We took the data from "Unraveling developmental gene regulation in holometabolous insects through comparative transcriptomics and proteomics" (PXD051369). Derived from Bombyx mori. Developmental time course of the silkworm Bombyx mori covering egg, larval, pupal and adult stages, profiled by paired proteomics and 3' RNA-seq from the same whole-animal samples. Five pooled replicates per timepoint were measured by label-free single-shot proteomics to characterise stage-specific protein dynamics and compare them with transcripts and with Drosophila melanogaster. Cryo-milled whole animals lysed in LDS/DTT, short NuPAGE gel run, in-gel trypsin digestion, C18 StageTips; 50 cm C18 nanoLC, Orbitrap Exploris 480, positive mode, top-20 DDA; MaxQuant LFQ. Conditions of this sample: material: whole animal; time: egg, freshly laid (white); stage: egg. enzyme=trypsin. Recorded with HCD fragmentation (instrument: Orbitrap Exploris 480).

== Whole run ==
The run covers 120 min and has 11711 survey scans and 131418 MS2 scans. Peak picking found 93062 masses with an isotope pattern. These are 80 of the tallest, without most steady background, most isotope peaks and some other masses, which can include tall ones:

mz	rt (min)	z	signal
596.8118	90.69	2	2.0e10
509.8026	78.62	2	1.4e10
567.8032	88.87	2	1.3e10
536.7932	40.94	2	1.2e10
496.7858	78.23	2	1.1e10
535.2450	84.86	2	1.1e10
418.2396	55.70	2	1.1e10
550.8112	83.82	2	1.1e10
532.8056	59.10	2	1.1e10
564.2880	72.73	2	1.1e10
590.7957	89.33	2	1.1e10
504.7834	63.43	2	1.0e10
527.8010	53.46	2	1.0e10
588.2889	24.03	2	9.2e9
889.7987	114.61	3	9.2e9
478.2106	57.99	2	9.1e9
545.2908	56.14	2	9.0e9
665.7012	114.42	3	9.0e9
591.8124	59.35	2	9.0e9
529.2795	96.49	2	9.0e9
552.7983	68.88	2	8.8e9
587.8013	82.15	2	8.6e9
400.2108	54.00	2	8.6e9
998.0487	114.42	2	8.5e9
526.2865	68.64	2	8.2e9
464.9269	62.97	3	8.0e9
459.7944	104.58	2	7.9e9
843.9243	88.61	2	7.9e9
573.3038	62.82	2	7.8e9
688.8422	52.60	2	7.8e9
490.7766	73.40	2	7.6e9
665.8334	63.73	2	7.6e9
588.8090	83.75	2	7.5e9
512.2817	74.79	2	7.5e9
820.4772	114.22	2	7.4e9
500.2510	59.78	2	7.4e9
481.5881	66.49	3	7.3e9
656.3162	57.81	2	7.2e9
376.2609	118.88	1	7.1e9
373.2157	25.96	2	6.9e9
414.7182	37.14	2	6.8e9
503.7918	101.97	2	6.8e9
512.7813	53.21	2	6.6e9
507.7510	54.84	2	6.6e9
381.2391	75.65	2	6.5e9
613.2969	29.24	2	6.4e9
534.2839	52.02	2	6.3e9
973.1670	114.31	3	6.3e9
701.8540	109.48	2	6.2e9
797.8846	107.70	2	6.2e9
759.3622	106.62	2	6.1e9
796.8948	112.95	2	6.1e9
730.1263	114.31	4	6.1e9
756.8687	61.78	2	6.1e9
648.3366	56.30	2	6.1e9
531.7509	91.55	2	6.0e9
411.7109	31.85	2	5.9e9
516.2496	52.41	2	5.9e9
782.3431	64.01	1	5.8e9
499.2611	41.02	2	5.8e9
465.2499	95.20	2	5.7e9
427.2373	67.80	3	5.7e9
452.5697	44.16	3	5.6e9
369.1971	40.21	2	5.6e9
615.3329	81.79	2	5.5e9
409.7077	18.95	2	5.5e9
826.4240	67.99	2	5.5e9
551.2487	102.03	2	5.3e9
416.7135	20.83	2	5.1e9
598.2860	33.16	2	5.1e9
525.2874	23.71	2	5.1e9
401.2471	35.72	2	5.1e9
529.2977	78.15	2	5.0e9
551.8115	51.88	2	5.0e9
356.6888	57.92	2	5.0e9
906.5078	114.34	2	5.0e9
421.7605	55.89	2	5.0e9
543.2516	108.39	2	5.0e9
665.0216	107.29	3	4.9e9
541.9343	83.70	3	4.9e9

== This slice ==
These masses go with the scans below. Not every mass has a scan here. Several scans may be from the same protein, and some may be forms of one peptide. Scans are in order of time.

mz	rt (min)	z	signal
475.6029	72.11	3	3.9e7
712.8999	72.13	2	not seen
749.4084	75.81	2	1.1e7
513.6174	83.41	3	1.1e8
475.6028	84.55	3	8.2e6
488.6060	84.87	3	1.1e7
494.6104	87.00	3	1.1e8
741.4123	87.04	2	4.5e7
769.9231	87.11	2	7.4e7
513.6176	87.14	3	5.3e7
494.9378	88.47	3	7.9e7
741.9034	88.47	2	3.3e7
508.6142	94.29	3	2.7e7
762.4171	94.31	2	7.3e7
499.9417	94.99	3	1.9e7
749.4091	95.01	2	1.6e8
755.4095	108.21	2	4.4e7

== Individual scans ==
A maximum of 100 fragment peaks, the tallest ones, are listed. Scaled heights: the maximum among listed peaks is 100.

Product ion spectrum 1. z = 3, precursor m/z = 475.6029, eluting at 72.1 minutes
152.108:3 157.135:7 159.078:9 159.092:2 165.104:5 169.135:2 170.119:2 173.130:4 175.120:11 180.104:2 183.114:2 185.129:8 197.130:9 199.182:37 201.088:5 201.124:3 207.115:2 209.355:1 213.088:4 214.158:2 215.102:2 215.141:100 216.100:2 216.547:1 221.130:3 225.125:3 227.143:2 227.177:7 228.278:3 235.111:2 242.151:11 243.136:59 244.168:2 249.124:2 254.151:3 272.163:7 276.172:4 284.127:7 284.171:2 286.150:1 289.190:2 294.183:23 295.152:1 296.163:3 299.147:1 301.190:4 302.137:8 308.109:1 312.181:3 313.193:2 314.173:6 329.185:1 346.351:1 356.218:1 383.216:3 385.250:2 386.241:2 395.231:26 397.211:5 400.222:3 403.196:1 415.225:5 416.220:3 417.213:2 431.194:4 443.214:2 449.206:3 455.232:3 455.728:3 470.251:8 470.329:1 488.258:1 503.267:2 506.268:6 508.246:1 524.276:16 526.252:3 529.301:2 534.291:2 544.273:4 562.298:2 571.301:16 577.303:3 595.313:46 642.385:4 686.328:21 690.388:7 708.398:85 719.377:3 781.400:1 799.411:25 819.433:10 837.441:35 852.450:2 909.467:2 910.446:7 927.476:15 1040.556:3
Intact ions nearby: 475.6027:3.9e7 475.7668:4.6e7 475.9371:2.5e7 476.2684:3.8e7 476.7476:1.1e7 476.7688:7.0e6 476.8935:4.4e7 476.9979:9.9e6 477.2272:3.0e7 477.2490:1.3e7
Fragment annotation:
175.120: y(1)+
199.182: a(2)+
227.177: b(2)+
254.151: int ISA-H2O
272.163: int ISA
286.150: y(5)++
295.152: y(2)-NH3+
312.181: y(2)+
383.216: y(3)+
385.250: b(4)+
400.222: int SALQ
455.232: y(8)-H2O++
455.728: y(8)-NH3++
470.251: y(4)+
571.301: y(5)+
686.328: y(6)+
781.400: y(7)-H2O+
799.411: y(7)+
909.467: y(8)-H2O+
910.446: y(8)-NH3+
927.476: y(8)+
1040.556: y(9)+
Proposed sequence: LISALQLDTSAHR, 99%

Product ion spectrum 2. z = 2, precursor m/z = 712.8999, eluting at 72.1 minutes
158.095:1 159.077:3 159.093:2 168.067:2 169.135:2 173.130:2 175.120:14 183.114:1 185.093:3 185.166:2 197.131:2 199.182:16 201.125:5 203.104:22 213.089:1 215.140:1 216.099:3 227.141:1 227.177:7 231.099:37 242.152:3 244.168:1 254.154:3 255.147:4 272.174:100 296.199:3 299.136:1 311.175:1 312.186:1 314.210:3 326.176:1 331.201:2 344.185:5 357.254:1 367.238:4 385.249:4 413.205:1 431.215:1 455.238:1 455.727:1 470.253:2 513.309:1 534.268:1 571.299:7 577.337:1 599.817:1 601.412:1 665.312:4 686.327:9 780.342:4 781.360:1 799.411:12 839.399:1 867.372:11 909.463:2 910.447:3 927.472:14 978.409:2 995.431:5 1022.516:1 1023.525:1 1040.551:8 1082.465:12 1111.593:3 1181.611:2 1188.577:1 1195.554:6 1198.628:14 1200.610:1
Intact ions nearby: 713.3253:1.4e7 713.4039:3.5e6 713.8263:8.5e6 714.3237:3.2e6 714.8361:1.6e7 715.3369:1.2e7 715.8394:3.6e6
Same neutral mass as scan 1, in a different charge state and at about the same time. The peaks in common include scan 1's b(4)+, y(1)+, y(4)+, y(5)+, y(6)+, y(7)+, y(8)+ and y(9)+.
Fragment annotation:
158.095: y(1)-NH3+
175.120: y(1)+
199.182: a(2)+
227.177: b(2)+
296.199: b(3)-H2O+
314.210: b(3)+
357.254: a(4)+
367.238: b(4)-H2O+
385.249: b(4)+
455.238: y(8)-H2O++
455.727: y(8)-NH3++
470.253: y(4)+
571.299: y(5)+
599.817: y(11)++
686.327: y(6)+
799.411: y(7)+
909.463: y(8)-H2O+
910.447: y(8)-NH3+
927.472: y(8)+
1023.525: y(9)-NH3+
1040.551: y(9)+
1111.593: y(10)+
1181.611: y(11)-NH3+
1198.628: y(11)+
Proposed sequence: LISALQLDTSAHR, 99%

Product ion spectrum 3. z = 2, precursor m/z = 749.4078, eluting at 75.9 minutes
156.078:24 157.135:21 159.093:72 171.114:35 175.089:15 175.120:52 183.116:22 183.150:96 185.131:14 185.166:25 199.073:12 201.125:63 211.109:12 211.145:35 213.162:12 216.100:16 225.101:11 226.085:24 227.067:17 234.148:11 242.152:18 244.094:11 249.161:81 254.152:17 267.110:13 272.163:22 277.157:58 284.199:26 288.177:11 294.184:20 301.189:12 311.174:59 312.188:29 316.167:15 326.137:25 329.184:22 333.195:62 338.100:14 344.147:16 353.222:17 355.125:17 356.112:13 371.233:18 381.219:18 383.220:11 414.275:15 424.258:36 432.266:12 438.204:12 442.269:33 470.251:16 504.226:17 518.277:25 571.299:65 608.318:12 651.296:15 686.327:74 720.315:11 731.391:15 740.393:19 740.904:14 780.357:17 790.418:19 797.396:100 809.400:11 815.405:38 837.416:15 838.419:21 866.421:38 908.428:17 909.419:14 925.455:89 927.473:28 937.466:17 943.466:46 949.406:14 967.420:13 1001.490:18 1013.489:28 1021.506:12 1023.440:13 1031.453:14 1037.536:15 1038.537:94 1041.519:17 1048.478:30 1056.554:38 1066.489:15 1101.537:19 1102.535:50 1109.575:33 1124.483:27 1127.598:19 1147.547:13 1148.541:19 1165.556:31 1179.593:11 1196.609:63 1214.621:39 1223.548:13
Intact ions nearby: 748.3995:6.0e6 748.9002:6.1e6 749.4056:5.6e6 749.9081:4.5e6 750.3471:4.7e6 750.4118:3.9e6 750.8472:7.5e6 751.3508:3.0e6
Fragment annotation: none made
Proposed sequence: unidentified

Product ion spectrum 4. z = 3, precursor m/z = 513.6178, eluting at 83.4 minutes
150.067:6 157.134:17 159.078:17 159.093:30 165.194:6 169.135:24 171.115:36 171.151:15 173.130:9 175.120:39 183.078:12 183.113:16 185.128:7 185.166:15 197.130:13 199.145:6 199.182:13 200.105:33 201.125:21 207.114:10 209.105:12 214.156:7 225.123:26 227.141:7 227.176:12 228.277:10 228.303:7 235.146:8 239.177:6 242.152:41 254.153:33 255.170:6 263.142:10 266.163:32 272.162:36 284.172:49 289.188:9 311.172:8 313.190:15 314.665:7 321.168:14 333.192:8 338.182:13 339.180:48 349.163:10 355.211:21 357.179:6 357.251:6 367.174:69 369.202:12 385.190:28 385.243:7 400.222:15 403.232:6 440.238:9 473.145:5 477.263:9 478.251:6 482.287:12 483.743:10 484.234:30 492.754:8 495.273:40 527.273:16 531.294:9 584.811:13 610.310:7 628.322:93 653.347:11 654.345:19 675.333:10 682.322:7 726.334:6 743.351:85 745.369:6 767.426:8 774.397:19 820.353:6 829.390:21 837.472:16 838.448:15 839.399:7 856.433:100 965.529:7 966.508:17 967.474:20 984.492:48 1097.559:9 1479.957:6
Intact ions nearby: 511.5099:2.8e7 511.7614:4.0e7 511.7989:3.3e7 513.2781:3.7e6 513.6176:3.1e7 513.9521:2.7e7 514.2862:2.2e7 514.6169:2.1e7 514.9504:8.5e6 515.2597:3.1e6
Fragment annotation:
171.115: b(2)+
175.120: y(1)+
254.153: int ISA-H2O
272.162: int ISA
313.190: int ALQ
314.665: y(5)++
357.179: int QLD
369.202: y(2)+
400.222: int SALQ
440.238: y(3)+
483.743: y(8)-H2O++
484.234: y(8)-NH3++
492.754: y(8)++
527.273: y(4)+
584.811: y(10)++
610.310: y(5)-H2O+
628.322: y(5)+
743.351: y(6)+
839.399: y(7)-NH3+
856.433: y(7)+
967.474: y(8)-NH3+
984.492: y(8)+
Proposed sequence: GLISALQLDTSAH[Carbamidomethyl]R, 75%

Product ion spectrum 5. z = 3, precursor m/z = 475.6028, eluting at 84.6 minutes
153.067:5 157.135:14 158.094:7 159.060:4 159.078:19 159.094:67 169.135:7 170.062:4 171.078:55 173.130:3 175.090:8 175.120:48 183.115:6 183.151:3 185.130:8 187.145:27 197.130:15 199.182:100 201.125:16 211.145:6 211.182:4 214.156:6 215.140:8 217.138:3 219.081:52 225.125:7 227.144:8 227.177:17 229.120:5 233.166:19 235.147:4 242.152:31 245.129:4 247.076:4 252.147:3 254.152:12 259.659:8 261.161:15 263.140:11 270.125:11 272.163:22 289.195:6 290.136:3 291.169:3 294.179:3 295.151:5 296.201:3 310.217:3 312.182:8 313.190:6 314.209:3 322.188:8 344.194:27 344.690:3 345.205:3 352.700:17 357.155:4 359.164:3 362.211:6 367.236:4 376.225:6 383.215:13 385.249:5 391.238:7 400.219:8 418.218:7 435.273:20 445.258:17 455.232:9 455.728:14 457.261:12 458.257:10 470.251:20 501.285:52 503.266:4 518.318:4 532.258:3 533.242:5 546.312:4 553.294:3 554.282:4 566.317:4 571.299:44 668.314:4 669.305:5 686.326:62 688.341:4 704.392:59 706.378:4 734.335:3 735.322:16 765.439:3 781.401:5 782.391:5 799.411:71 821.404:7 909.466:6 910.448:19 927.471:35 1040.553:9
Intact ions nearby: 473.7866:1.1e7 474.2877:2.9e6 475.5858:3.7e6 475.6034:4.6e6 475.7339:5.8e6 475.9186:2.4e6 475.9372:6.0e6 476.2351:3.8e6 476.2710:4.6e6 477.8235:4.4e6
The same precursor as scan 1, but 12 min later. Recurring here: scan 1's y(2)+, y(3)+, y(4)+, y(5)+, y(6)+, y(7)+, y(8)+ and y(9)+.
Fragment annotation:
158.094: y(1)-NH3+
175.120: y(1)+
199.182: a(2)+
227.177: b(2)+
254.152: int ISA-H2O
272.163: int ISA
295.151: y(2)-NH3+
296.201: b(3)-H2O+
312.182: y(2)+
313.190: int ALQ
314.209: b(3)+
367.236: b(4)-H2O+
383.215: y(3)+
385.249: b(4)+
400.219: int SALQ
455.232: y(8)-H2O++
455.728: y(8)-NH3++
470.251: y(4)+
553.294: y(5)-H2O+
571.299: y(5)+
668.314: y(6)-H2O+
669.305: y(6)-NH3+
686.326: y(6)+
781.401: y(7)-H2O+
782.391: y(7)-NH3+
799.411: y(7)+
909.466: y(8)-H2O+
910.448: y(8)-NH3+
927.471: y(8)+
1040.553: y(9)+
Proposed sequence: LISALQLDTSAHR, 99%

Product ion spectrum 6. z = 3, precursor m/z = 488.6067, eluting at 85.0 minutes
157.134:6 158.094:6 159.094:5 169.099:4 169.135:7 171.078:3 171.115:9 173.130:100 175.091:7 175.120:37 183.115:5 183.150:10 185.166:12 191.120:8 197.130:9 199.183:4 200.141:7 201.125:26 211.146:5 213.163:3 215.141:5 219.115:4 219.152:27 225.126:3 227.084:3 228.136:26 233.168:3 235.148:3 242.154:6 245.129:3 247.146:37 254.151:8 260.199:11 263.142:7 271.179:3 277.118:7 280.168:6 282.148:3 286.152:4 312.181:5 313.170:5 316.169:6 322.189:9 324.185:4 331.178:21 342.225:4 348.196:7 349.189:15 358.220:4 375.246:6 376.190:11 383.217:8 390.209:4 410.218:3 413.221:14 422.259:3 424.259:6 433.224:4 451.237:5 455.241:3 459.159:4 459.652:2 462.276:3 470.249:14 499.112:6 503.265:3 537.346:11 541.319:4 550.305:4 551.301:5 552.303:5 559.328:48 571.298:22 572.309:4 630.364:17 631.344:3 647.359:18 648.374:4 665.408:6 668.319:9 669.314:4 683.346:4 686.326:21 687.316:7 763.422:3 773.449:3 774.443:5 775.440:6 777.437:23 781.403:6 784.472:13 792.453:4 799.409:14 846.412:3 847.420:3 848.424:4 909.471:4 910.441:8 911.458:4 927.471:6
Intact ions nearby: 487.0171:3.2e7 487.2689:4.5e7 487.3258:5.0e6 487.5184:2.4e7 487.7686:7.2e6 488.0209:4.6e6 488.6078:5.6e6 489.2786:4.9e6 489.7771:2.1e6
Compared with scan 1, this peptide measures about 39.01 Da heavier. Recurring here: scan 1's y(2)+, y(3)+, y(4)+, y(5)+, y(5)++, y(6)+, y(7)+ and y(8)+. Shifted by that mass: that scan's b(4)+ to 424.259 (b(5)+ here).
Fragment annotation:
158.094: y(1)-NH3+
171.115: b(2)+
175.120: y(1)+
254.151: int IS[Dehydrated]A
286.152: y(5)++
312.181: y(2)+
383.217: y(3)+
424.259: b(5)+
455.241: y(8)-H2O++
470.249: y(4)+
537.346: b(6)+
571.298: y(5)+
647.359: y(12)++
648.374: b(7)-NH3+
665.408: b(7)+
668.319: y(6)-H2O+
686.326: y(6)+
781.403: y(7)-H2O+
799.409: y(7)+
909.471: y(8)-H2O+
910.441: y(8)-NH3+
927.471: y(8)+
Proposed sequence: GLIS[Dehydrated]ALQLDTSAHR, 85%

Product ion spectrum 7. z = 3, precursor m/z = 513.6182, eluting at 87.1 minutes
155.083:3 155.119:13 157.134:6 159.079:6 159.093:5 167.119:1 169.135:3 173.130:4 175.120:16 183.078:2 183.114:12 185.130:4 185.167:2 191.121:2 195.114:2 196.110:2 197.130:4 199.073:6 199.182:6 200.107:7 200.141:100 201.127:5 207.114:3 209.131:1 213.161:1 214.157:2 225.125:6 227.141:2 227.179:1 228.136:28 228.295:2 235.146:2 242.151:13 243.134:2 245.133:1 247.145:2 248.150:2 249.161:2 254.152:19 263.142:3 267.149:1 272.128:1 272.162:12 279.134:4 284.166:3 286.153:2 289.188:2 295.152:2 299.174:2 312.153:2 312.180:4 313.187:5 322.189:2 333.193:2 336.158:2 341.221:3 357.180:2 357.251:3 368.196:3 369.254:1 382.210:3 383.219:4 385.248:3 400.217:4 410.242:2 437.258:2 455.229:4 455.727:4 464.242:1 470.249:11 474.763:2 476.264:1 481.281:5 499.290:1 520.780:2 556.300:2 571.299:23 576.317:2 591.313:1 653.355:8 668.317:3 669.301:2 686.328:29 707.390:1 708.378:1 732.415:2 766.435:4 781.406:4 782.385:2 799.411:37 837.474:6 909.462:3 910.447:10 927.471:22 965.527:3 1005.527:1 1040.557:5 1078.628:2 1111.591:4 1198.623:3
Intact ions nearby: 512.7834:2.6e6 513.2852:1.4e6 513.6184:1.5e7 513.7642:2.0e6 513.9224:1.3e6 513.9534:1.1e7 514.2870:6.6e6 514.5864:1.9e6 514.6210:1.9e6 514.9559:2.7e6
Against scan 6, the neutral mass is about 75.03 Da heavier. Recurring here: that scan's y(2)+, y(3)+, y(4)+, y(5)+, y(5)++, y(6)+, y(7)+ and y(8)+. Moved by the same mass: scan 6's b(5)+ to 499.290.
Fragment annotation:
157.134: int AL-CO
159.079: int SA
173.130: int IS-CO
175.120: y(1)+
183.114: int IS-H2O
185.130: int AL
199.182: int LI-CO
200.141: a(2)+
201.127: int IS
214.157: int LQ-CO
227.179: int LI
228.136: b(2)+
242.151: int LQ
254.152: int ISA-H2O
272.162: int ISA
286.153: y(5)++
295.152: y(2)-NH3+
312.180: y(2)+
313.187: int ALQ
341.221: b(3)+
357.180: int QLD
383.219: y(3)+
385.248: int LISA
410.242: b(4)-H2O+
455.229: y(8)-H2O++
455.727: y(8)-NH3++
464.242: y(8)++
470.249: y(4)+
481.281: b(5)-H2O+
499.290: b(5)+
520.780: y(9)++
556.300: y(10)++
571.299: y(5)+
668.317: y(6)-H2O+
669.301: y(6)-NH3+
686.328: y(6)+
781.406: y(7)-H2O+
782.385: y(7)-NH3+
799.411: y(7)+
909.462: y(8)-H2O+
910.447: y(8)-NH3+
927.471: y(8)+
1040.557: y(9)+
1111.591: y(10)+
1198.623: y(11)+
Proposed sequence: [Carbamidomethyl]-GLISALQLDTSAHR, 70%

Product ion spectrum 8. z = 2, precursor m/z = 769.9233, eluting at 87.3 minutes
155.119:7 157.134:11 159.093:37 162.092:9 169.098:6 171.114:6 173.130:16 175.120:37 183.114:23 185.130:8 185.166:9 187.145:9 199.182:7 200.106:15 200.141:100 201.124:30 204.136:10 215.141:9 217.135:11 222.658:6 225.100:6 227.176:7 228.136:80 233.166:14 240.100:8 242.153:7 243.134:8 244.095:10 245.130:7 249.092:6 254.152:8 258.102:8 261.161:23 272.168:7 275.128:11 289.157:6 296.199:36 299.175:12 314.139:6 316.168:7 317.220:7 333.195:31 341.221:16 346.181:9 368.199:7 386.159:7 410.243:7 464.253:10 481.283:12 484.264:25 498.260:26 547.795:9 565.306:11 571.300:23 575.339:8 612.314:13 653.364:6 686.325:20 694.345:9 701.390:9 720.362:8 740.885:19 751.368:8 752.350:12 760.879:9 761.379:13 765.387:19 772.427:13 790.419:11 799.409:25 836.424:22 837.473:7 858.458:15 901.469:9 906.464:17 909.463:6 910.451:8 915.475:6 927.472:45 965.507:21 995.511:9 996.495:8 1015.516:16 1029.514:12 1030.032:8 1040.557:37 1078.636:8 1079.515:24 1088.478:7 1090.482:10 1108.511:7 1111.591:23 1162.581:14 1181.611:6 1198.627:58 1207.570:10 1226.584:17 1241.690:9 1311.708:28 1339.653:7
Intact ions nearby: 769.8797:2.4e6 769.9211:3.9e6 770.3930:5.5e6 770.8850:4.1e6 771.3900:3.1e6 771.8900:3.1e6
Relative to scan 6, this peptide measures about 75.03 Da heavier. Shared peaks include scan 6's y(1)+, y(5)+, y(6)+, y(7)+ and y(8)+.
Fragment annotation:
175.120: y(1)+
200.141: a(2)+
228.136: b(2)+
341.221: b(3)+
410.243: b(4)-H2O+
481.283: b(5)-H2O+
547.795: y(10)-NH3++
571.300: y(5)+
686.325: y(6)+
799.409: y(7)+
909.463: y(8)-H2O+
910.451: y(8)-NH3+
927.472: y(8)+
1040.557: y(9)+
1111.591: y(10)+
1181.611: y(11)-NH3+
1198.627: y(11)+
1311.708: y(12)+
Proposed sequence: [Carbamidomethyl]-GLISALQLDTSAHR, 65%

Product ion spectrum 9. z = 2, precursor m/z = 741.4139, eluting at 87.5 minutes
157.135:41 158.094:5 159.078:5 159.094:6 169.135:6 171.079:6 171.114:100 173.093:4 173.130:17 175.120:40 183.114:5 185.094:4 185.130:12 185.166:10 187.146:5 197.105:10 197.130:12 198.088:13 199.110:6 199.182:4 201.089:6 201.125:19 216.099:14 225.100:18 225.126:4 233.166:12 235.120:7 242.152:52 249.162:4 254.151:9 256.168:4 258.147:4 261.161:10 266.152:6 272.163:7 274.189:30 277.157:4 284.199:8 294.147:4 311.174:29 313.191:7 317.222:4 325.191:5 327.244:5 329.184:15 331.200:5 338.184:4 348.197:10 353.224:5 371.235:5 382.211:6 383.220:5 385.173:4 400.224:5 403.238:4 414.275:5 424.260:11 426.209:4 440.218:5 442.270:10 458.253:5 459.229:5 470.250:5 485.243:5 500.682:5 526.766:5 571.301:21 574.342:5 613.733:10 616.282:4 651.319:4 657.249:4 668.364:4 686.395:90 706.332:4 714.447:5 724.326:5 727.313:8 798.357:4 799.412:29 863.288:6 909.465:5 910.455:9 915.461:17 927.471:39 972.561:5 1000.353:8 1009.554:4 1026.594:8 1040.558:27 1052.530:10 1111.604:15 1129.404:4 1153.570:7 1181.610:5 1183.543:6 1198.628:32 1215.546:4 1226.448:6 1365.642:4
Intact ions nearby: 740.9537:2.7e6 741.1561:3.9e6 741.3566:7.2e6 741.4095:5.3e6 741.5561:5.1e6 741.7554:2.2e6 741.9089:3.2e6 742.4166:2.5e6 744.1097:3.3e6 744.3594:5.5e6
Against scan 6, this peptide measures about 18.01 Da heavier. Shared peaks include that scan's b(2)+, y(1)+, y(3)+, y(4)+, y(5)+, y(7)+ and y(8)+. Shifted by that mass: that scan's b(5)+ to 442.270.
Fragment annotation:
158.094: y(1)-NH3+
171.114: b(2)+
175.120: y(1)+
254.151: int ISA-H2O
272.163: int ISA
284.199: b(3)+
313.191: int ALQ
353.224: b(4)-H2O+
371.235: b(4)+
383.220: y(3)+
400.224: int SALQ
414.275: a(5)+
424.260: b(5)-H2O+
442.270: b(5)+
470.250: y(4)+
571.301: y(5)+
799.412: y(7)+
909.465: y(8)-H2O+
910.455: y(8)-NH3+
927.471: y(8)+
1040.558: y(9)+
1111.604: y(10)+
1181.610: y(11)-NH3+
1198.628: y(11)+
Proposed sequence: GLISALQLDTSAHR, 99%

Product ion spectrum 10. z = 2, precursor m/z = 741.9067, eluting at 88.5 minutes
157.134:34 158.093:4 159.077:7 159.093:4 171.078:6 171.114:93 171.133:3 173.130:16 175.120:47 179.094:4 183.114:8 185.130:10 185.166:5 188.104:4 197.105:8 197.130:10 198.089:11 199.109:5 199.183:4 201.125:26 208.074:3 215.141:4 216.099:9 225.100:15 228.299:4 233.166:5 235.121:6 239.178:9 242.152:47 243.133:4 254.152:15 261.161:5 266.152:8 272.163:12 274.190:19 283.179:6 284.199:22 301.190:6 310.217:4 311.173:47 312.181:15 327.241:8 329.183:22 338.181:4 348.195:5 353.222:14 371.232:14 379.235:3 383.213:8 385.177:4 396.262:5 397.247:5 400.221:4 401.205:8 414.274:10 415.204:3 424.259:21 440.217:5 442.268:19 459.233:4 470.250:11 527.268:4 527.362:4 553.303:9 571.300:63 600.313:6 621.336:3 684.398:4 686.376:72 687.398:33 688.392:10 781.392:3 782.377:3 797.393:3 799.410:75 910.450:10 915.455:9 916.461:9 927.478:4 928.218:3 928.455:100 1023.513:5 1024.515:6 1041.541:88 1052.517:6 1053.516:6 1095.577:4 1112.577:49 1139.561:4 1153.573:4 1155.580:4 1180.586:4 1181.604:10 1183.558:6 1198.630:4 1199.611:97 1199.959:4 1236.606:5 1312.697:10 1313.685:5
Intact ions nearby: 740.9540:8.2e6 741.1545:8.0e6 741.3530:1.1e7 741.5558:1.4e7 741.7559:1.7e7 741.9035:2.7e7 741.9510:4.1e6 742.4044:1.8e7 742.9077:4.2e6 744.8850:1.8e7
Against scan 9, the neutral mass is about 0.99 Da heavier. Shared peaks include that scan's b(3)+, b(4)+, b(5)+, y(1)+, y(3)+, y(4)+, y(5)+ and y(7)+. Moved by the same mass: that scan's y(8)+ to 928.455, y(9)+ to 1041.541, y(10)+ to 1112.577, y(11)+ to 1199.611.
Fragment annotation:
157.134: int AL-CO
158.093: y(1)-NH3+
159.077: int SA
171.114: b(2)+
173.130: int IS-CO
175.120: y(1)+
183.114: int IS-H2O
185.130: int AL
201.125: int IS
254.152: int ISA-H2O
272.163: int ISA
284.199: b(3)+
312.181: y(2)+
353.222: b(4)-H2O+
371.232: b(4)+
383.213: y(3)+
401.205: int SALQ[Deamidated]
414.274: a(5)+
424.259: b(5)-H2O+
442.268: b(5)+
470.250: y(4)+
571.300: y(5)+
600.313: y(11)++
684.398: b(7)+
799.410: y(7)+
910.450: y(8)-H2O+
928.455: y(8)+
1024.515: y(9)-NH3+
1041.541: y(9)+
1112.577: y(10)+
1181.604: y(11)-H2O+
1199.611: y(11)+
1312.697: y(12)+
Proposed sequence: GLISALQ[Deamidated]LDTSAHR, 99%

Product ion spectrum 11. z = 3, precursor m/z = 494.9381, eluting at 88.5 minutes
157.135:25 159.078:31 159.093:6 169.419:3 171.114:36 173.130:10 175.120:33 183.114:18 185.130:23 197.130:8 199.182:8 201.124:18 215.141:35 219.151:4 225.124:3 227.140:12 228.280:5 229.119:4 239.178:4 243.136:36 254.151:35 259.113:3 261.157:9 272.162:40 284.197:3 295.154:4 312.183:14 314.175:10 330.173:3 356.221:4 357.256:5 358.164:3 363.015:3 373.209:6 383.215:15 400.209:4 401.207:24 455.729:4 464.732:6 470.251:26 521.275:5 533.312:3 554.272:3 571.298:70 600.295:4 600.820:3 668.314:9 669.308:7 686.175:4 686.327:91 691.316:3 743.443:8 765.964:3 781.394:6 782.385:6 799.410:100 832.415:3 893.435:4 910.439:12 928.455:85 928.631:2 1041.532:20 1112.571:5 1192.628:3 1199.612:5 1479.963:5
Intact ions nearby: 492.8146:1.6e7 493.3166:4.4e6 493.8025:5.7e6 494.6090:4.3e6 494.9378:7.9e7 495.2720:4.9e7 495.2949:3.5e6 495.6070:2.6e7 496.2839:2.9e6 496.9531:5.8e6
Same neutral mass as scan 10, at another charge and at about the same time. Shared peaks include scan 10's y(3)+, y(4)+, y(5)+, y(7)+, y(8)+, y(9)+, y(10)+ and y(11)+.
Fragment annotation:
157.135: int AL-CO
159.078: int SA
171.114: b(2)+
173.130: int IS-CO
175.120: y(1)+
183.114: int IS-H2O
185.130: int AL
201.124: int IS
215.141: int LQ[Deamidated]-CO
229.119: int LD
243.136: int LQ[Deamidated]
254.151: int ISA-H2O
272.162: int ISA
284.197: b(3)+
295.154: y(2)-NH3+
312.183: y(2)+
314.175: int ALQ[Deamidated]
356.221: int LQ[Deamidated]L
358.164: int Q[Deamidated]LD
383.215: y(3)+
400.209: y(7)++
401.207: int SALQ[Deamidated]
455.729: y(8)-H2O++
464.732: y(8)++
470.251: y(4)+
521.275: y(9)++
554.272: y(5)-NH3+
571.298: y(5)+
668.314: y(6)-H2O+
669.308: y(6)-NH3+
686.327: y(6)+
781.394: y(7)-H2O+
782.385: y(7)-NH3+
799.410: y(7)+
910.439: y(8)-H2O+
928.455: y(8)+
1041.532: y(9)+
1112.571: y(10)+
1199.612: y(11)+
Proposed sequence: GLISALQ[Deamidated]LDTSAHR, 99%

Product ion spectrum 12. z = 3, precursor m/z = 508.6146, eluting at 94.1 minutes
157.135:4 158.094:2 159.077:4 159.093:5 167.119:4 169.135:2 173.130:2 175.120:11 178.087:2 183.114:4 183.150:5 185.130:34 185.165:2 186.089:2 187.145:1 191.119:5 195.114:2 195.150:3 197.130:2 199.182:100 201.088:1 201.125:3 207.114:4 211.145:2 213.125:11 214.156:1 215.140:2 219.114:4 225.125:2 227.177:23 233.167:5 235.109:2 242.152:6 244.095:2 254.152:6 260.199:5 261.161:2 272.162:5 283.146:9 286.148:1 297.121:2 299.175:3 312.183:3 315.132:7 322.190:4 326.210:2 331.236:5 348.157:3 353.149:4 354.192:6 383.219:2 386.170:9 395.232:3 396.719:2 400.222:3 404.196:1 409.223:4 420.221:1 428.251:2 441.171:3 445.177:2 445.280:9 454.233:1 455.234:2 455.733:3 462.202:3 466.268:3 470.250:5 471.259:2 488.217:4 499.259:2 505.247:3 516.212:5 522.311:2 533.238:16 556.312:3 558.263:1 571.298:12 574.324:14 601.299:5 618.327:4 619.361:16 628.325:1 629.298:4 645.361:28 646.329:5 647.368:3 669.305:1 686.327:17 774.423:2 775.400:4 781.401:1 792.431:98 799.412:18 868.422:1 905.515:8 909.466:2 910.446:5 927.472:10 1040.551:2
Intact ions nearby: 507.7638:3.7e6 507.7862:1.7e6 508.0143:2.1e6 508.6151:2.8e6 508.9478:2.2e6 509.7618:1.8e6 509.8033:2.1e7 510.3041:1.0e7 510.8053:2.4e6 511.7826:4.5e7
Compared with scan 9, the neutral mass is about 42.01 Da heavier. Recurring here: scan 9's y(1)+, y(3)+, y(4)+, y(5)+, y(7)+, y(8)+ and y(9)+. Shifted by that mass: scan 9's b(2)+ to 213.125, b(3)+ to 326.210.
Fragment annotation:
158.094: y(1)-NH3+
175.120: y(1)+
185.130: a(2)+
195.114: b(2)-H2O+
213.125: b(2)+
254.152: int ISA-H2O
272.162: int ISA
312.183: y(2)+
326.210: b(3)+
383.219: y(3)+
395.232: b(4)-H2O+
400.222: int SALQ
455.234: y(8)-H2O++
466.268: b(5)-H2O+
470.250: y(4)+
571.298: y(5)+
669.305: y(6)-NH3+
686.327: y(6)+
781.401: y(7)-H2O+
799.412: y(7)+
909.466: y(8)-H2O+
910.446: y(8)-NH3+
927.472: y(8)+
1040.551: y(9)+
Proposed sequence: [Acetyl]-GLISALQLDTSAHR, 85%

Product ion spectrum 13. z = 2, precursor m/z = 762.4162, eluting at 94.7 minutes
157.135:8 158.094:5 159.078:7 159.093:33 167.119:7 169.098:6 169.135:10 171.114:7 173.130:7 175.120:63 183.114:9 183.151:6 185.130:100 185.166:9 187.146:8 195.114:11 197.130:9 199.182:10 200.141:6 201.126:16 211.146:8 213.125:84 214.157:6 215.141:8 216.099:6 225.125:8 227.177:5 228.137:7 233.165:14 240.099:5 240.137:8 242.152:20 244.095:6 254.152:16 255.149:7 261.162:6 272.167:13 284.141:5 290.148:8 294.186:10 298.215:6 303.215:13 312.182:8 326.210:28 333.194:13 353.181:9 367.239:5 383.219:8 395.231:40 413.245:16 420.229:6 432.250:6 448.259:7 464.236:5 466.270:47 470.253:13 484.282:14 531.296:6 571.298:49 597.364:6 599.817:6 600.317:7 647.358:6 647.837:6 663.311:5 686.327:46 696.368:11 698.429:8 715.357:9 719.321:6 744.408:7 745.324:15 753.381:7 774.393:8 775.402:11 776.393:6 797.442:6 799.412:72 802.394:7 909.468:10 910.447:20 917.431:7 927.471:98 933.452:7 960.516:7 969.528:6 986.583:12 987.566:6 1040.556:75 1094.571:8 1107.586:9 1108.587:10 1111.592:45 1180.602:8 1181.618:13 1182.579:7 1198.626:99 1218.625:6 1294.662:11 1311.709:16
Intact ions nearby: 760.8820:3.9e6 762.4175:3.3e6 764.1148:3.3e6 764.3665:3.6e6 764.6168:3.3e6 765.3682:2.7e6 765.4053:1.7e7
Same neutral mass as scan 12, at another charge. Recurring here: scan 12's y(2)+, y(3)+, y(4)+, y(5)+, y(6)+, y(7)+, y(8)+ and y(9)+.
Fragment annotation:
158.094: y(1)-NH3+
159.078: int SA
173.130: int IS-CO
175.120: y(1)+
183.114: int IS-H2O
185.130: a(2)+
195.114: b(2)-H2O+
199.182: int LI-CO
201.126: int IS
213.125: b(2)+
214.157: int LQ-CO
227.177: int LI
242.152: int LQ
298.215: a(3)+
312.182: y(2)+
326.210: b(3)+
383.219: y(3)+
395.231: b(4)-H2O+
413.245: b(4)+
464.236: y(8)++
466.270: b(5)-H2O+
470.253: y(4)+
484.282: b(5)+
571.298: y(5)+
597.364: b(6)+
599.817: y(11)++
600.317: y(11)++ iso1
647.358: y(12)-H2O++
686.327: y(6)+
799.412: y(7)+
909.468: y(8)-H2O+
910.447: y(8)-NH3+
927.471: y(8)+
1040.556: y(9)+
1094.571: y(10)-NH3+
1111.592: y(10)+
1198.626: y(11)+
1311.709: y(12)+
Proposed sequence: [Acetyl]-GLISALQLDTSAHR, 90%

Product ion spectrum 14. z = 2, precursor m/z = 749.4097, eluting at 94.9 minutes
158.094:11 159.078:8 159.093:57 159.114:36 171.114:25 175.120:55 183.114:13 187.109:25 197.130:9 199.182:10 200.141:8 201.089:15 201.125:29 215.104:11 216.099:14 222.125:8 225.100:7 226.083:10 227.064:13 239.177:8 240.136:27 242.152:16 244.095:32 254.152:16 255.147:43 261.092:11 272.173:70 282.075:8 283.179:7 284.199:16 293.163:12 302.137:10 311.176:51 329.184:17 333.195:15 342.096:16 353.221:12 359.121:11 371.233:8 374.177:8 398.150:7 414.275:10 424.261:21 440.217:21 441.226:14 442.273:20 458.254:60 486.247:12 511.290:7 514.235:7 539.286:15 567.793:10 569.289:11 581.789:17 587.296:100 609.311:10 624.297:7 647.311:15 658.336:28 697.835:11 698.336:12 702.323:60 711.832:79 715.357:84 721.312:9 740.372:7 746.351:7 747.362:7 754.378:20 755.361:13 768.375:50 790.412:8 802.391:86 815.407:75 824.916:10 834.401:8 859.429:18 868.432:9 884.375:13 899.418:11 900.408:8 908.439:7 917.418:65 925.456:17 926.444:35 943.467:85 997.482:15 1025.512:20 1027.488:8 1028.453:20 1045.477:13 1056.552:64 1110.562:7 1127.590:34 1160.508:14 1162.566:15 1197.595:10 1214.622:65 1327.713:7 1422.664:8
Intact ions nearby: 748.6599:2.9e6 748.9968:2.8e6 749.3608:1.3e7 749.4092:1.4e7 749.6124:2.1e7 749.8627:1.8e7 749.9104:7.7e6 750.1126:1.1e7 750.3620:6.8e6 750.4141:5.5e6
Against scan 9, this peptide measures about 15.99 Da heavier. Recurring here: that scan's b(2)+, b(3)+, b(4)+, b(5)+ and y(1)+. Moved by the same mass: that scan's y(4)+ to 486.247, y(5)+ to 587.296, y(7)+ to 815.407, y(8)+ to 943.467, y(9)+ to 1056.552.
Fragment annotation:
158.094: y(1)-NH3+
171.114: b(2)+
175.120: y(1)+
284.199: b(3)+
353.221: b(4)-H2O+
371.233: b(4)+
414.275: a(5)+
424.261: b(5)-H2O+
442.273: b(5)+
486.247: y(4)+
569.289: y(5)-H2O+
587.296: y(5)+
702.323: y(6)+
815.407: y(7)+
925.456: y(8)-H2O+
926.444: y(8)-NH3+
943.467: y(8)+
1056.552: y(9)+
1110.562: y(10)-NH3+
1127.590: y(10)+
1197.595: y(11)-NH3+
1214.622: y(11)+
1327.713: y(12)+
Proposed sequence: GLISALQLDTSAH[Oxidation]R, 70%

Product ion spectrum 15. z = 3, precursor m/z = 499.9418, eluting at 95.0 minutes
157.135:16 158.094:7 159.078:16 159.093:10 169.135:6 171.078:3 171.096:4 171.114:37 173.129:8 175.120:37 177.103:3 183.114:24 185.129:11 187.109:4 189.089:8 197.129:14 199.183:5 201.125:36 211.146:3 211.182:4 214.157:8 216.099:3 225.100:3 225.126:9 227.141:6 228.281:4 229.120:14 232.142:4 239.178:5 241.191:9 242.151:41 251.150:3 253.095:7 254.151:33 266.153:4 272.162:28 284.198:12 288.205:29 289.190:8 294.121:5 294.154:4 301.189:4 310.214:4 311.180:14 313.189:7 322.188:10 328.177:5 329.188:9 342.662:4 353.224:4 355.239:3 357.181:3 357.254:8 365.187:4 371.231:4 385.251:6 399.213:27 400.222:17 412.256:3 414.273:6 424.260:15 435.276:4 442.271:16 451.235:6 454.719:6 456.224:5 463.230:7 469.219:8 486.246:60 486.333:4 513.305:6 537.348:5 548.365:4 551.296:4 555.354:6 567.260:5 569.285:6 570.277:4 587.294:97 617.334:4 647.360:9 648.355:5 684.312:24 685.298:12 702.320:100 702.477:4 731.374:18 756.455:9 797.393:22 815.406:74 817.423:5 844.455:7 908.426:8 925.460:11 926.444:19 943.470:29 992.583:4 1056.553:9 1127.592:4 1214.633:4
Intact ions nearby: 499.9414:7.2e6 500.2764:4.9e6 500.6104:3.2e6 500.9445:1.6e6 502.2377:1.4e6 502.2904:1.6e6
Against scan 9, the neutral mass is about 15.99 Da heavier. Recurring here: that scan's b(2)+, b(3)+, b(4)+, b(5)+ and y(1)+. Shifted by that mass: that scan's y(3)+ to 399.213, y(4)+ to 486.246, y(5)+ to 587.294, y(7)+ to 815.406, y(8)+ to 943.470.
Fragment annotation:
157.135: int AL-CO
158.094: y(1)-NH3+
159.078: int SA
171.078: int TS-H2O
171.114: b(2)+
173.129: int IS-CO
175.120: y(1)+
183.114: int IS-H2O
185.129: int AL
189.089: int TS
201.125: int IS
214.157: int LQ-CO
225.100: int AH[Oxidation]
229.120: int LD
242.151: int LQ
254.151: int ISA-H2O
272.162: int ISA
284.198: b(3)+
294.154: y(5)++
313.189: int ALQ
328.177: y(2)+
342.662: y(6)-H2O++
353.224: b(4)-H2O+
355.239: int LQL
357.181: int QLD
371.231: b(4)+
385.251: int LISA
399.213: y(3)+
400.222: int SALQ
414.273: a(5)+
424.260: b(5)-H2O+
442.271: b(5)+
463.230: y(8)-H2O++
469.219: y(4)-NH3+
486.246: y(4)+
537.348: b(6)-H2O+
555.354: b(6)+
569.285: y(5)-H2O+
587.294: y(5)+
684.312: y(6)-H2O+
685.298: y(6)-NH3+
702.320: y(6)+
797.393: y(7)-H2O+
815.406: y(7)+
925.460: y(8)-H2O+
926.444: y(8)-NH3+
943.470: y(8)+
1056.553: y(9)+
1127.592: y(10)+
1214.633: y(11)+
Proposed sequence: GLISALQLDTSAH[Oxidation]R, 90%

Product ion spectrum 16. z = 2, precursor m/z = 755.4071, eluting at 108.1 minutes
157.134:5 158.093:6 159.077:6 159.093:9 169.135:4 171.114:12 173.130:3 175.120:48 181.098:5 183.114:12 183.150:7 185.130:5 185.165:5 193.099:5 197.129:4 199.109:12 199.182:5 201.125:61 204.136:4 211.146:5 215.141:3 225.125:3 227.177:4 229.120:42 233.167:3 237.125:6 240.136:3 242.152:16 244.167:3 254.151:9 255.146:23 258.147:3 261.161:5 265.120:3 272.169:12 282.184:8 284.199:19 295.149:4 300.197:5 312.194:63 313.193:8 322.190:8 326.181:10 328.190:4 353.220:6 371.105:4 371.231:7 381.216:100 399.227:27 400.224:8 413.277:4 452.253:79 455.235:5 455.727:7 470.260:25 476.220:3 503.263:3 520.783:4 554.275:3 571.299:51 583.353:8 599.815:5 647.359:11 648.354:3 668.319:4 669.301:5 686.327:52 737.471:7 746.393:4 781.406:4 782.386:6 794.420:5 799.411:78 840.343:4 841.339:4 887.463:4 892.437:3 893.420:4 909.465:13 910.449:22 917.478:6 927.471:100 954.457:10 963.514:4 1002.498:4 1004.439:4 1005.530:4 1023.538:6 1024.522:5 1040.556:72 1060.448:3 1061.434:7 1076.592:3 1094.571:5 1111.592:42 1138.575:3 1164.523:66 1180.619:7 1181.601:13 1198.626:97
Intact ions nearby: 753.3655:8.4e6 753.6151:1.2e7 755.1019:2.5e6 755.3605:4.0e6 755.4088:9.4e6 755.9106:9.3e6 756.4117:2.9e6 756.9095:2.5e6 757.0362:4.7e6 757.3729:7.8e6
Relative to scan 9, the neutral mass is about 27.99 Da heavier. The peaks in common include scan 9's y(1)+, y(5)+, y(7)+, y(8)+ and y(10)+. Moved by the same mass: scan 9's b(3)+ to 312.194, b(4)+ to 399.227, b(5)+ to 470.260.
Fragment annotation:
157.134: int AL-CO
158.093: y(1)-NH3+
159.077: int SA
171.114: a(2)+
173.130: int IS-CO
175.120: y(1)+
181.098: b(2)-H2O+
183.114: int IS-H2O
185.130: int AL
199.109: b(2)+
199.182: int LI-CO
201.125: int IS
227.177: int LI
229.120: int LD
242.152: int LQ
284.199: a(3)+
312.194: b(3)+
371.231: a(4)+
381.216: b(4)-H2O+
399.227: b(4)+
400.224: int SALQ
452.253: b(5)-H2O+
455.235: y(8)-H2O++
455.727: y(8)-NH3++
470.260: b(5)+
520.783: y(9)++
554.275: y(5)-NH3+
571.299: y(5)+
583.353: b(6)+
599.815: y(11)++
647.359: y(12)-H2O++
668.319: y(6)-H2O+
669.301: y(6)-NH3+
686.327: y(6)+
781.406: y(7)-H2O+
782.386: y(7)-NH3+
799.411: y(7)+
909.465: y(8)-H2O+
910.449: y(8)-NH3+
927.471: y(8)+
1023.538: b(10)-NH3+
1094.571: y(10)-NH3+
1111.592: y(10)+
1180.619: b(12)-H2O+
Proposed sequence: [Formyl]-GLISALQLDTSAHR, 90%

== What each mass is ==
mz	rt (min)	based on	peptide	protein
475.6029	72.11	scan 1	LISALQLDTSAHR	VG
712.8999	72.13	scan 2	LISALQLDTSAHR	VG
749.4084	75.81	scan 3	no label	-
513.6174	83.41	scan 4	GLISALQLDTSAH[Carbamidomethyl]R (uncertain)	VG, if the peptide is right
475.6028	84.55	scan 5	LISALQLDTSAHR	VG
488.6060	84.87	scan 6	GLIS[Dehydrated]ALQLDTSAHR	VG
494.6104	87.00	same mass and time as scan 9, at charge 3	GLISALQLDTSAHR	VG
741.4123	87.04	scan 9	GLISALQLDTSAHR	VG
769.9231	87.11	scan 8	[Carbamidomethyl]-GLISALQLDTSAHR (uncertain)	VG, if the peptide is right
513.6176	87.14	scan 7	[Carbamidomethyl]-GLISALQLDTSAHR (uncertain)	VG, if the peptide is right
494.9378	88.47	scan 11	GLISALQ[Deamidated]LDTSAHR	VG
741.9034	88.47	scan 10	GLISALQ[Deamidated]LDTSAHR	VG
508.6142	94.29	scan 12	[Acetyl]-GLISALQLDTSAHR	VG
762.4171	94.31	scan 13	[Acetyl]-GLISALQLDTSAHR	VG
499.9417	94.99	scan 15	GLISALQLDTSAH[Oxidation]R	VG
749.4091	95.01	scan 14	GLISALQLDTSAH[Oxidation]R (uncertain)	VG, if the peptide is right
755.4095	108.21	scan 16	[Formyl]-GLISALQLDTSAHR	VG

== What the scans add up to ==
- Scans 1, 2, 5, 6, 9, 10, 11, 12, 13, 15 and 16: 2 peptides of Vitellogenin (VG, Q27309). These scans cover residues 142-155 of its 1782 residues. Scans 4, 7, 8 and 14 may belong here too.